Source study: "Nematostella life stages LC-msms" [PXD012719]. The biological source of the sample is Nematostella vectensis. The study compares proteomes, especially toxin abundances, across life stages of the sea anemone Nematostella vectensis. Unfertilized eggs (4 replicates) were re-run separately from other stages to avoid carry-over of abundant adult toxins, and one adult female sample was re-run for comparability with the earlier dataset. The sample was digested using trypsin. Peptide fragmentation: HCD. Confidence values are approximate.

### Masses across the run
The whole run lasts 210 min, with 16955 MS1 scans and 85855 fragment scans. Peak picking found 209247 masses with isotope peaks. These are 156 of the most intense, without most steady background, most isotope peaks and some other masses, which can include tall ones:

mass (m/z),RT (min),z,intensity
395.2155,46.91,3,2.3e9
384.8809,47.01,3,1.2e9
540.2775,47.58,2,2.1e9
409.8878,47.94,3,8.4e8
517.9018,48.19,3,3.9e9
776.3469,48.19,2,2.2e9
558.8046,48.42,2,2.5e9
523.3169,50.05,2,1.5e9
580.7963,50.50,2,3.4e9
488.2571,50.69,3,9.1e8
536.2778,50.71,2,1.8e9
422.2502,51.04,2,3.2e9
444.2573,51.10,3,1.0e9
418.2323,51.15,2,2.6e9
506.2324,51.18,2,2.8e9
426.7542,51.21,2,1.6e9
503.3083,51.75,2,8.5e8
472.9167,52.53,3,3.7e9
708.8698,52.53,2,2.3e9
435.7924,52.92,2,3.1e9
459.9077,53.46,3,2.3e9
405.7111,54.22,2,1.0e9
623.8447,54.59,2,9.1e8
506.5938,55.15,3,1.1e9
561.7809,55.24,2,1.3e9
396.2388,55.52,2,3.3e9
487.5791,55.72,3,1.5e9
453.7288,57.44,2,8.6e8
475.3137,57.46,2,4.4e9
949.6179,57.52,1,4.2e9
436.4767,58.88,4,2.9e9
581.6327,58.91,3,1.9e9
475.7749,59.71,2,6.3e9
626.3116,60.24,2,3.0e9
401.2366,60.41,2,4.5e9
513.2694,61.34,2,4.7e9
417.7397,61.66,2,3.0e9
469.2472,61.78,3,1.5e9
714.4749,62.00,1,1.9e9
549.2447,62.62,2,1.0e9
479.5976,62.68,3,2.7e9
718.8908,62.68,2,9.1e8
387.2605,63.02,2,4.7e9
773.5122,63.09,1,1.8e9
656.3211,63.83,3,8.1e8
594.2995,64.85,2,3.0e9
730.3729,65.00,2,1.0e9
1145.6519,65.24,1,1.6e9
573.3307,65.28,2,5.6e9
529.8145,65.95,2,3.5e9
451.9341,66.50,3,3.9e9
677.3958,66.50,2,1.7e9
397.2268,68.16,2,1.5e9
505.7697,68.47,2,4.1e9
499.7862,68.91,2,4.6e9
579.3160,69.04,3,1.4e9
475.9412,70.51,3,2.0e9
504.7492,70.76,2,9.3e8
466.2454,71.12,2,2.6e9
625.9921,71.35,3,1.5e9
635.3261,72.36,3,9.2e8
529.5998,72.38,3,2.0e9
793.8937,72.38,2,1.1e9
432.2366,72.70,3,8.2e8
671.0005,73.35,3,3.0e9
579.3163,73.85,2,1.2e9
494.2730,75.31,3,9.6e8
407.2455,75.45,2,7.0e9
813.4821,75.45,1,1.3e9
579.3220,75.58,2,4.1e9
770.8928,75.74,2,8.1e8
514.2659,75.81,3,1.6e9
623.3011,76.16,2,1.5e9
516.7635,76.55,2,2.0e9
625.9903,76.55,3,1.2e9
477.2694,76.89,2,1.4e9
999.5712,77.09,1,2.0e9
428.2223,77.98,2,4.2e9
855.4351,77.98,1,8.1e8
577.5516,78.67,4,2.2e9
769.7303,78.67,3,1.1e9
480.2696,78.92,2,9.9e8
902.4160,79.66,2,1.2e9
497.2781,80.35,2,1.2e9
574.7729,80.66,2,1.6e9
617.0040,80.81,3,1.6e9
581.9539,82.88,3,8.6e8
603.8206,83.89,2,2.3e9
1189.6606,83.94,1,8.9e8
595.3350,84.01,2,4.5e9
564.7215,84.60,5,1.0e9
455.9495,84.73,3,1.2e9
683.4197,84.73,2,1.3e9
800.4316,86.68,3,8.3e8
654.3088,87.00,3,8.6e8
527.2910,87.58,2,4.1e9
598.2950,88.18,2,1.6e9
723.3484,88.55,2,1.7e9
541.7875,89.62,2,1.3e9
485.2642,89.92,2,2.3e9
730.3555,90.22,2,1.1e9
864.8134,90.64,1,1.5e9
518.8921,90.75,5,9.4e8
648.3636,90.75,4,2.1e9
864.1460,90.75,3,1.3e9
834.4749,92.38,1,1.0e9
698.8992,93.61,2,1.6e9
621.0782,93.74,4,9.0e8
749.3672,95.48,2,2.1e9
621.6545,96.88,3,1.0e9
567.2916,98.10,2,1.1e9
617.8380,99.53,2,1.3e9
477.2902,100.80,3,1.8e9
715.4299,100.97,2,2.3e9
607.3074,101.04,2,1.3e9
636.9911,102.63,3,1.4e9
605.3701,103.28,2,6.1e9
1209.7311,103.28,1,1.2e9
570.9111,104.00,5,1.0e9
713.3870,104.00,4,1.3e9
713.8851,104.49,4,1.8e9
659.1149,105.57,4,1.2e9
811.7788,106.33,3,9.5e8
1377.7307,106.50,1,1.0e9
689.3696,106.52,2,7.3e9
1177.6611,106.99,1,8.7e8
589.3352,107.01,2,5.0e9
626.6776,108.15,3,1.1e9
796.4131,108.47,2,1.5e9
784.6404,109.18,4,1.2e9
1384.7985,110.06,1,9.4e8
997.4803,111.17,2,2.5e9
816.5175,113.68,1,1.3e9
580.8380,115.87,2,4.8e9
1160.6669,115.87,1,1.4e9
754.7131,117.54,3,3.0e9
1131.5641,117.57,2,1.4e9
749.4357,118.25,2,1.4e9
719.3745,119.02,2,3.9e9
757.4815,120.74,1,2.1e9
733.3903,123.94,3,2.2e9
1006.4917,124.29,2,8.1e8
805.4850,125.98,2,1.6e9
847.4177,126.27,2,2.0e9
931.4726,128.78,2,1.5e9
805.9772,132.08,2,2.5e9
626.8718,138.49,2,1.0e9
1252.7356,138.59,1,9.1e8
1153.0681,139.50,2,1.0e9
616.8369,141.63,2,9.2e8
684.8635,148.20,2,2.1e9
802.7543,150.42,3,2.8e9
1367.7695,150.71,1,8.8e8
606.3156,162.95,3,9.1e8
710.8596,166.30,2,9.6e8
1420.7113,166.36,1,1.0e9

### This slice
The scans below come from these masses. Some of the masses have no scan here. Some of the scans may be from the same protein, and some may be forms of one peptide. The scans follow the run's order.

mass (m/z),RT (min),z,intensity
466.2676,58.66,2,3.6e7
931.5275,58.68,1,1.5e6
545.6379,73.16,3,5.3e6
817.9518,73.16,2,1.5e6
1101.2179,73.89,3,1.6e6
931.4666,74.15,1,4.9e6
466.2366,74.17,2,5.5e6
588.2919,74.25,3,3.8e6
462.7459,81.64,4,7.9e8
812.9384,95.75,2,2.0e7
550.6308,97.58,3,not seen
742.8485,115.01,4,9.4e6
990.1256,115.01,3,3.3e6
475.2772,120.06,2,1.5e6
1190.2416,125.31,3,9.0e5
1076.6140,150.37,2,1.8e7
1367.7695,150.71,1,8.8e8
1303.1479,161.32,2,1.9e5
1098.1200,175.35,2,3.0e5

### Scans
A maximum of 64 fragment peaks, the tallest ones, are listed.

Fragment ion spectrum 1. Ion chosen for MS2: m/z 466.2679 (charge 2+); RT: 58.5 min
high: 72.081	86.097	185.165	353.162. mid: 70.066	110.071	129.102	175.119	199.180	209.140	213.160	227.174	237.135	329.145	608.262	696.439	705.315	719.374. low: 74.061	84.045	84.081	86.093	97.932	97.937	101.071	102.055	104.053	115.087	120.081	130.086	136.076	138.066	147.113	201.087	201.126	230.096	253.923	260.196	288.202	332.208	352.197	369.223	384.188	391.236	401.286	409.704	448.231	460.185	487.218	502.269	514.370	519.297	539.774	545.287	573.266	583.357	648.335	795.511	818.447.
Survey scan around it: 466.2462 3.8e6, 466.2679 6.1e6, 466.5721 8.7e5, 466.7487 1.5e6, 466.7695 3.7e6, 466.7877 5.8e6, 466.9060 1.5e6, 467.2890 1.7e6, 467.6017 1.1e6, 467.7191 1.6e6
Fragment matches: Imm-V (72.081); Imm-E-H2O (84.045); Imm-K-NH3 (84.081); Imm-L/I (86.097); Imm-Q (101.071); Imm-E (102.055); Imm-M (104.053); y1-H2O (129.102); y1-NH3 (130.086); y1 (147.113); a2 (185.165); internal-AE (201.087); b2 (213.160); y2 (260.196); internal-AEQ (329.145); y3 (391.236); internal-AEQM (460.185); y4-NH3 (502.269); y4 (519.297); y5 (648.335); y6 (719.374); y7 (818.447)
Assignment: LVAEQMIK, confident
Protein: 3-hydroxyacyl-CoA dehydrogenase type-2 (NEMVEDRAFT_v1g163220, A7RVM2)

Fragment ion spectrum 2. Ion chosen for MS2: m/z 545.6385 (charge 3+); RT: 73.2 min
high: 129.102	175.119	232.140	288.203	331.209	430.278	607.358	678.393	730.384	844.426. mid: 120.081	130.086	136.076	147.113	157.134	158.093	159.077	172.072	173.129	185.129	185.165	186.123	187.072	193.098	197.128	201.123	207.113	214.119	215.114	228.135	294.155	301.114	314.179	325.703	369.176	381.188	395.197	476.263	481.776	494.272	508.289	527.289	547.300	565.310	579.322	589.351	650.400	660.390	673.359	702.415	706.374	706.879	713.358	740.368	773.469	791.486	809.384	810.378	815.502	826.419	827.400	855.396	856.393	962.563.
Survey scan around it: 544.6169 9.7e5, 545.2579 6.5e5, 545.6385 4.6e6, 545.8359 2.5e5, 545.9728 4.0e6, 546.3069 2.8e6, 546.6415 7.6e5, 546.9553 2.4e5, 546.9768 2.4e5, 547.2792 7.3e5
Fragment matches: a2 (129.102); internal-LA-CO (157.134); y1-NH3 (158.093); internal-GE-CO (159.077); internal-NG (172.072); internal-SL-CO (173.129); y1 (175.119); internal-LA (185.129); internal-NV-CO (186.123); internal-GE (187.072); internal-SL (201.123); internal-NV (214.119); y2-NH3 (215.114); internal-IN (228.135); y2 (232.140); b3 (294.155); internal-NGE (301.114); y3-NH3 (314.179); y3 (331.209); b4 (381.188); y4 (430.278); b5-H2O (476.263); b10²⁺ (481.776); b5 (494.272); y5-NH3 (527.289); b6-H2O (589.351); b6 (607.358); a7 (650.400); y6 (673.359); b7 (678.393); y7-NH3 (713.358); y7 (730.384); b8-H2O (773.469); y8-H2O (826.419); y8-NH3 (827.400); y8 (844.426)
Assignment: VGHSLLAINGENVVGR, confident
Protein: Trafficking protein particle complex subunit (NEMVEDRAFT_v1g234646, A7RYC9)

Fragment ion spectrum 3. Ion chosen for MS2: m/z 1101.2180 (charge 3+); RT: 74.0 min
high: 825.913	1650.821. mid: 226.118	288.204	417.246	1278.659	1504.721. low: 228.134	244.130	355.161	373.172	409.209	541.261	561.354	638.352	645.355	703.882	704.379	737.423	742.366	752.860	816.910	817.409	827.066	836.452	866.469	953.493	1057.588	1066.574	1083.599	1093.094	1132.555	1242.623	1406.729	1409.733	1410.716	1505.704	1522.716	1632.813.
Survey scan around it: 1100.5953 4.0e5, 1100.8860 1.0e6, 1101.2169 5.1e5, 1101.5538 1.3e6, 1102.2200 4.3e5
Fragment matches: nothing assigned
Assignment: unknown

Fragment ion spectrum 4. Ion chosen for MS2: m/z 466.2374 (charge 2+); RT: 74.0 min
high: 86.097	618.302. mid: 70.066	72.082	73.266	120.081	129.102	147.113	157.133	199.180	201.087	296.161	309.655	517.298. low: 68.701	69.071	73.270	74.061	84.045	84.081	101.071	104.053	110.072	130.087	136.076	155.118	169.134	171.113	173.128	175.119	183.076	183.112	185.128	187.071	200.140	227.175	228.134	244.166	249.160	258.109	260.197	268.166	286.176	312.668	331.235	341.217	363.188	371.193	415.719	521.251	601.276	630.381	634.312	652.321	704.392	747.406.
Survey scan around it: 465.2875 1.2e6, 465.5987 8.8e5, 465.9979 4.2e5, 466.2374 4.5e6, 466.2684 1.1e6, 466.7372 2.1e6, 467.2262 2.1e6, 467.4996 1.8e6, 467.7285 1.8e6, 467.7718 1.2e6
Fragment matches: Imm-P (70.066); Imm-Q-NH3 (84.045); Imm-L/I (86.097); Imm-Q (101.071); Imm-M (104.053); y1 (175.119); b2-H2O (183.076); b2 (201.087); a3 (286.176); b3-H2O (296.161); y5²⁺ (309.655); y4 (521.251); y5-NH3 (601.276); y5 (618.302)
Assignment: [Acetyl]-ASIPSMQR, probable
Protein: 3-hydroxyacyl-CoA dehydrogenase type-2 (NEMVEDRAFT_v1g163220, A7RVM2)

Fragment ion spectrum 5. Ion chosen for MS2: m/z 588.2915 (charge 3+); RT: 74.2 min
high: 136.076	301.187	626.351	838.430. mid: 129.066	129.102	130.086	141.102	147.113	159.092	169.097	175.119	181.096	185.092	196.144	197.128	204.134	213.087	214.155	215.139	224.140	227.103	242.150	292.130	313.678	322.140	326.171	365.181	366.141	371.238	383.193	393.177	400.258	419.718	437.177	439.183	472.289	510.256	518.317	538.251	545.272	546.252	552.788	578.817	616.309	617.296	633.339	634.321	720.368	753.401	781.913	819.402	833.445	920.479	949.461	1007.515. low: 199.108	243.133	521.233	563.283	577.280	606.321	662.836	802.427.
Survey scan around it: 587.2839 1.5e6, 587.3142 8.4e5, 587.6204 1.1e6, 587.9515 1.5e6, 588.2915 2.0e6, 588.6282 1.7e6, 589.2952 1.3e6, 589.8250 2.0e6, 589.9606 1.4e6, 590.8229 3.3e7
Fragment matches: y1-H2O (129.102); y1-NH3 (130.086); Imm-Y (136.076); y1 (147.113); internal-PD-CO (185.092); internal-VP (197.128); internal-PE-CO (199.108); y2 (204.134); internal-PD (213.087); a2 (214.155); internal-IT (215.139); b2-H2O (224.140); internal-PE (227.103); b2 (242.150); internal-YQ (292.130); y3 (301.187); y6²⁺ (313.678); internal-TGY (322.140); b3-NH3 (326.171); b4-NH3 (383.193); internal-TGYA (393.177); y4 (400.258); y8²⁺ (419.718); internal-PDPE (439.183); internal-PDPEV (538.251); b5-H2O (545.272); b5-NH3 (546.252); b5 (563.283); a6 (606.321); b6-H2O (616.309); b6-NH3 (617.296); y6 (626.351); b6 (634.321); y8 (838.430); y9-NH3 (949.461)
Assignment: QITGYAYQPDPEVPGK, confident
Protein: Lipocalin/cytosolic fatty-acid binding domain-containing protein (NEMVEDRAFT_v1g170611, A7SH61)

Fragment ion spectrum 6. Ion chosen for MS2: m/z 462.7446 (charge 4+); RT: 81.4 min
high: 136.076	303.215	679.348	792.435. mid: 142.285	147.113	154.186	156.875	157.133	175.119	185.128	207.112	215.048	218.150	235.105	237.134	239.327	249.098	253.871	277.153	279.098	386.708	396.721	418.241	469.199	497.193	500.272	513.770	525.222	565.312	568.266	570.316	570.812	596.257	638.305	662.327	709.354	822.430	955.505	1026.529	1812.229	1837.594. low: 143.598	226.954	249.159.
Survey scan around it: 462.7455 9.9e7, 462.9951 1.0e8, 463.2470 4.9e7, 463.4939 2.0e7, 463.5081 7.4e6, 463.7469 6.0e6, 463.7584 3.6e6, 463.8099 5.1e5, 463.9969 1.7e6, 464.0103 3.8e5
Fragment matches: nothing assigned
Assignment: no peptide assigned

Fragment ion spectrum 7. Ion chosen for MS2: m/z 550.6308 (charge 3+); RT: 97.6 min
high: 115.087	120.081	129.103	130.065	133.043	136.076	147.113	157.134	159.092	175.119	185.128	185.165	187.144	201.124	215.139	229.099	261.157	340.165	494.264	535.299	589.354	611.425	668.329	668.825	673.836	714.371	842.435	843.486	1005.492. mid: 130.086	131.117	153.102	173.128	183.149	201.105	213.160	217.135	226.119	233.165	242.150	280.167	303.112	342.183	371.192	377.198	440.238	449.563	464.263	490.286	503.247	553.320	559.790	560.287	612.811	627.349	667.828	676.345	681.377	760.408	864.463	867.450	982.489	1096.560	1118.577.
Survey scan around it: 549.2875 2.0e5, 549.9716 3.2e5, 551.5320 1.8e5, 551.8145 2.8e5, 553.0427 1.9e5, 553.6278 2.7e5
Fragment matches: a2 (157.134); Imm-W (159.092); y1 (175.119); b2 (185.128); internal-LQE (371.192); y3 (440.238); y4 (553.320); y9²⁺ (612.811); y10-H2O²⁺ (667.828); y10-NH3²⁺ (668.329); y10-NH3²⁺ 13C (668.825); y5 (681.377); y6 (867.450); y7 (982.489)
Assignment: AILQELDWQLQHR, confident
Protein: GST C-terminal domain-containing protein (NEMVEDRAFT_v1g240962, A7RVG0)

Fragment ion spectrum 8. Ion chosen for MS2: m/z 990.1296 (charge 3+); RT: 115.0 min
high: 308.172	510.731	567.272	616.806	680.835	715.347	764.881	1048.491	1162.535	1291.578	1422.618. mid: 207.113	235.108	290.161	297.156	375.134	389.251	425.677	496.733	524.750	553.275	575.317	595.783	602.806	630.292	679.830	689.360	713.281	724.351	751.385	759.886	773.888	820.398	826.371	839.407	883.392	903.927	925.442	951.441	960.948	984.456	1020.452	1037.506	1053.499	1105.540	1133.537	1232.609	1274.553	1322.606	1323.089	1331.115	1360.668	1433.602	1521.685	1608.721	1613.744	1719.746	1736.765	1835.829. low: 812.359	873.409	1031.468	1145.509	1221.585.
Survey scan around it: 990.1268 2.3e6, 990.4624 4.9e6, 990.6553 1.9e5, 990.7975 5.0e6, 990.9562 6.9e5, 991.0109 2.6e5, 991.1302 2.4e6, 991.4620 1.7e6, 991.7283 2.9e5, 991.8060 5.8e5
Fragment matches: internal-YA-CO (207.113); internal-YA (235.108); b3-H2O (290.161); b3 (308.172); internal-MEN (375.134); y3 (389.251); b9²⁺ (510.731); y9²⁺ (524.750); b10²⁺ (567.272); y5 (575.317); b11²⁺ (616.806); b12²⁺ (680.835); y6 (689.360); b13-H2O²⁺ (715.347); b13²⁺ (724.351); b14-H2O²⁺ (764.881); b14²⁺ (773.888); b7 (812.359); y7 (820.398); b15²⁺ (839.407); b8 (883.392); b16²⁺ (903.927); y8 (951.441); b17²⁺ (960.948); p-NH3³⁺ (984.456); b9 (1020.452); y9-NH3 (1031.468); y9 (1048.491); a10 (1105.540); b10 (1133.537); y10-NH3 (1145.509); y10 (1162.535); b11 (1232.609); y11-NH3 (1274.553); y11 (1291.578); y23-NH3²⁺ (1322.606); y23²⁺ (1331.115); b12 (1360.668); y12 (1422.618); y13 (1521.685); y14 (1608.721); y15-NH3 (1719.746); y15 (1736.765); y16 (1835.829)
Assignment: LGHPDEYAHLVQSVMENPMMNGETIR, confident
Protein: 3-hydroxyacyl-CoA dehydrogenase type-2 (NEMVEDRAFT_v1g163220, A7RVM2)

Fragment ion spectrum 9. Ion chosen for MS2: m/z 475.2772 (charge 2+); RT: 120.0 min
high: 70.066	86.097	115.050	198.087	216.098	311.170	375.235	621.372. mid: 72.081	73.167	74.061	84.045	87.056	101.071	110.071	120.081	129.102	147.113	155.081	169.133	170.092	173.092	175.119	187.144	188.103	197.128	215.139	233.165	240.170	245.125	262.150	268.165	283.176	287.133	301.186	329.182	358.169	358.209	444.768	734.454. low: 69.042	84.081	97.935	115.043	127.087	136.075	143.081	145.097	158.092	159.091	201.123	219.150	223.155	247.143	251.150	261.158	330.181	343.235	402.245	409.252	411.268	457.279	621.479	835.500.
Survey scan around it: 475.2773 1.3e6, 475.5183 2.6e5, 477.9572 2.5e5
Fragment matches: Imm-V (72.081); Imm-T (74.061); Imm-L/I (86.097); a1 (87.056); b1 (115.050); Imm-F (120.081); y1-NH3 (158.092); y1 (175.119); internal-TL-CO (187.144); a2 (188.103); internal-TL-H2O (197.128); b2-H2O (198.087); internal-LS (201.123); internal-TL (215.139); b2 (216.098); internal-FV-CO (219.150); internal-LF-CO (233.165); y2-NH3 (245.125); internal-FV (247.143); internal-LF (261.158); y2 (262.150); a3 (301.186); b3-H2O (311.170); b3 (329.182); y3-NH3 (358.209); y3 (375.235); y7-H2O²⁺ (409.252); y4-NH3 (457.279); y5 (621.372); y6 (734.454); y7 (835.500)
Assignment: [Carbamyl]-ATLFVLSR, probable
Protein: Lipocalin/cytosolic fatty-acid binding domain-containing protein (NEMVEDRAFT_v1g170611, A7SH61)

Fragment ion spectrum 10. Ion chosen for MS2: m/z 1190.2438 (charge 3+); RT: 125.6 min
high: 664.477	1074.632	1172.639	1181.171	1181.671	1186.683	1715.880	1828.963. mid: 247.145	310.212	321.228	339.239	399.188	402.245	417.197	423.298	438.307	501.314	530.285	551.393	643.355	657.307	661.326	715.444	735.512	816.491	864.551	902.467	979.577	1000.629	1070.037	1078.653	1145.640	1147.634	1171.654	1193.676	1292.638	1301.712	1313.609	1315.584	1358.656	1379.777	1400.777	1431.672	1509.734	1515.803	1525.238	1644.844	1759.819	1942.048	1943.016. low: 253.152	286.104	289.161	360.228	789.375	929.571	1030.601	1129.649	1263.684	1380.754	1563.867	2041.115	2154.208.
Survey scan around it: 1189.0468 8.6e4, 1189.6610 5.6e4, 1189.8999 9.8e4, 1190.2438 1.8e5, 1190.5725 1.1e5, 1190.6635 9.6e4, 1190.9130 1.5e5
Fragment matches: b2 (247.145); b3 (360.228); y11²⁺ (657.307); y22²⁺ (1292.638); y11 (1313.609); y24²⁺ (1431.672); y13 (1509.734); y15 (1759.819)
Assignment: VFLC[Carbamidomethyl]SVFMPVC[Carbamidomethyl]VQQISYPVPPC[Carbamidomethyl]HSLC[Carbamidomethyl]TSVR as its M+1 isotope, possible
Protein: Secreted frizzled related protein 1/5-like protein (A0A1C9KCY4), if the peptide is right

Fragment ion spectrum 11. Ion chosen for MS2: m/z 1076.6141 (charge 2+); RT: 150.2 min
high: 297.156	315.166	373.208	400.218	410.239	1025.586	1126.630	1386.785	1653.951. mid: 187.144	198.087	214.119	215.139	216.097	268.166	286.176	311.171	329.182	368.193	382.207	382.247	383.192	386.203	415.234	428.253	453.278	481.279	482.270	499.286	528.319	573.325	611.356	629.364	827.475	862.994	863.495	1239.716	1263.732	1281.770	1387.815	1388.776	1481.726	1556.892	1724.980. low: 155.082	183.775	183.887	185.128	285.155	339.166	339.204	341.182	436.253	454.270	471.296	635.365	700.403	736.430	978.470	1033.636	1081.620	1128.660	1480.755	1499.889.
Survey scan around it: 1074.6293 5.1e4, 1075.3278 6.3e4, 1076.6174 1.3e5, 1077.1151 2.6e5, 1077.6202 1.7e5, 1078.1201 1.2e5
Fragment matches: internal-PG (155.082); internal-IA (185.128); internal-TI-CO (187.144); internal-NT-H2O (198.087); b2 (214.119); internal-TI (215.139); internal-NT (216.097); internal-PGL (268.166); internal-TIA (286.176); b3-H2O (297.156); internal-NTI-H2O (311.171); b3 (315.166); internal-NTI (329.182); internal-IAPG (339.204); y3 (373.208); internal-NTIA (400.218); b4-H2O (410.239); internal-PGLF (415.234); b4 (428.253); a5 (471.296); b5-H2O (481.279); b5 (499.286); internal-PGLFL (528.319); y5 (573.325); y11-H2O²⁺ (611.356); internal-PGLFLT (629.364); y15²⁺ (827.475); y16²⁺ (862.994); y16²⁺ 13C (863.495); y9 (1025.586); y10 (1126.630); y11 (1239.716); y12 (1386.785); y14 (1556.892); y15 (1653.951); y16 (1724.980)
Assignment: VNTIAPGLFLTPLLESLPEK, confident
Protein: 3-hydroxyacyl-CoA dehydrogenase type-2 (NEMVEDRAFT_v1g163220, A7RVM2)

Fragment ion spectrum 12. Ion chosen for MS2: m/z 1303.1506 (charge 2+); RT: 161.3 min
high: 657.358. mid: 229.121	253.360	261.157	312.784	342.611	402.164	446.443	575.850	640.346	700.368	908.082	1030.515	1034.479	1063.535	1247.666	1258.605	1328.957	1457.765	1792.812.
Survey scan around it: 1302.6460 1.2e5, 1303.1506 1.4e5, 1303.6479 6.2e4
Fragment matches: y2 (261.157); y6 (657.358); y9 (1030.515); y20-NH3²⁺ (1258.605); y12 (1457.765)
Assignment: AQIDQWLEYWQIEMIPALDNK as its M+1 isotope, possible
Protein: GST C-terminal domain-containing protein (NEMVEDRAFT_v1g240962, A7RVG0), if the peptide is right

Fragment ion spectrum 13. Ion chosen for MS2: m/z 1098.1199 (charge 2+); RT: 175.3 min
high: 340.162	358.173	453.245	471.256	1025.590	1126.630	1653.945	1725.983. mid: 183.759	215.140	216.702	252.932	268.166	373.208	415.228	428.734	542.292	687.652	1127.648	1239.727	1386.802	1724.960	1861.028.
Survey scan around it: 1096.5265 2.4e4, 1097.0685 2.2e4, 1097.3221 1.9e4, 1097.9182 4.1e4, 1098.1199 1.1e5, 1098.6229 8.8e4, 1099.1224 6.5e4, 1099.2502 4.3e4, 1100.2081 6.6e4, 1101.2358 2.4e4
Fragment matches: internal-TI (215.140); internal-PGL (268.166); b3-H2O (340.162); b3 (358.173); y3 (373.208); b4-H2O (453.245); b4 (471.256); b5 (542.292); y9 (1025.590); y10 (1126.630); y11 (1239.727); y12 (1386.802); y15 (1653.945)
Assignment: [Carbamyl]-VNTIAPGLFLTPLLESLPEK, possible
Protein: 3-hydroxyacyl-CoA dehydrogenase type-2 (NEMVEDRAFT_v1g163220, A7RVM2), if the peptide is right

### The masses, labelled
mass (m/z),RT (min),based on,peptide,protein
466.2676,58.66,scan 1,LVAEQMIK,3-hydroxyacyl-CoA dehydrogenase type-2 (A7RVM2)
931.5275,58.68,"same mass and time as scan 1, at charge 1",LVAEQMIK,3-hydroxyacyl-CoA dehydrogenase type-2 (A7RVM2)
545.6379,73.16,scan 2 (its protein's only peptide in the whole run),VGHSLLAINGENVVGR,Trafficking protein particle complex subunit (A7RYC9) (rests on one peptide)
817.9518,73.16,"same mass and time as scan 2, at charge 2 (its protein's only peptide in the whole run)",VGHSLLAINGENVVGR,Trafficking protein particle complex subunit (A7RYC9) (rests on one peptide)
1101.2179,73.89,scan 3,no label,-
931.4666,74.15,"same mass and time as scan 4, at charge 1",[Acetyl]-ASIPSMQR,3-hydroxyacyl-CoA dehydrogenase type-2 (A7RVM2)
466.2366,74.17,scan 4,[Acetyl]-ASIPSMQR,3-hydroxyacyl-CoA dehydrogenase type-2 (A7RVM2)
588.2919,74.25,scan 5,QITGYAYQPDPEVPGK,Lipocalin/cytosolic fatty-acid binding domain-containing protein (A7SH61)
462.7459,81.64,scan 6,no label,-
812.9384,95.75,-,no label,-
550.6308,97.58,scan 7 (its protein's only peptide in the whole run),AILQELDWQLQHR,GST C-terminal domain-containing protein (A7RVG0) (rests on one peptide)
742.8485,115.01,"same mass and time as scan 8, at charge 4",LGHPDEYAHLVQSVMENPMMNGETIR,3-hydroxyacyl-CoA dehydrogenase type-2 (A7RVM2)
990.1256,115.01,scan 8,LGHPDEYAHLVQSVMENPMMNGETIR,3-hydroxyacyl-CoA dehydrogenase type-2 (A7RVM2)
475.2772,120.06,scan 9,[Carbamyl]-ATLFVLSR,Lipocalin/cytosolic fatty-acid binding domain-containing protein (A7SH61)
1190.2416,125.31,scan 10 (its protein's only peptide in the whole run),VFLC[Carbamidomethyl]SVFMPVC[Carbamidomethyl]VQQISYPVPPC[Carbamidomethyl]HSLC[Carbamidomethyl]TSVR as its M+1 isotope (uncertain),"Secreted frizzled related protein 1/5-like protein (A0A1C9KCY4), if the peptide is right (rests on one peptide)"
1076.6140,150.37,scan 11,VNTIAPGLFLTPLLESLPEK,3-hydroxyacyl-CoA dehydrogenase type-2 (A7RVM2)
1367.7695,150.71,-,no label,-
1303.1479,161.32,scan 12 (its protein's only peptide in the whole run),AQIDQWLEYWQIEMIPALDNK as its M+1 isotope (uncertain),"GST C-terminal domain-containing protein (A7RVG0), if the peptide is right (rests on one peptide)"
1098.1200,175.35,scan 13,[Carbamyl]-VNTIAPGLFLTPLLESLPEK (only a guess),"3-hydroxyacyl-CoA dehydrogenase type-2 (A7RVM2), if the peptide is right"

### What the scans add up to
- Scans 1, 4, 8 and 11: 4 peptides of 3-hydroxyacyl-CoA dehydrogenase type-2 (NEMVEDRAFT_v1g163220, A7RVM2). These scans cover residues 2-9, 129-136, 191-210 and 225-250 of its 259 residues. Scan 13 may belong here too.
- Scans 5 and 9: 2 peptides of Lipocalin/cytosolic fatty-acid binding domain-containing protein (NEMVEDRAFT_v1g170611, A7SH61). These scans cover residues 83-98 and 136-143 of its 199 residues.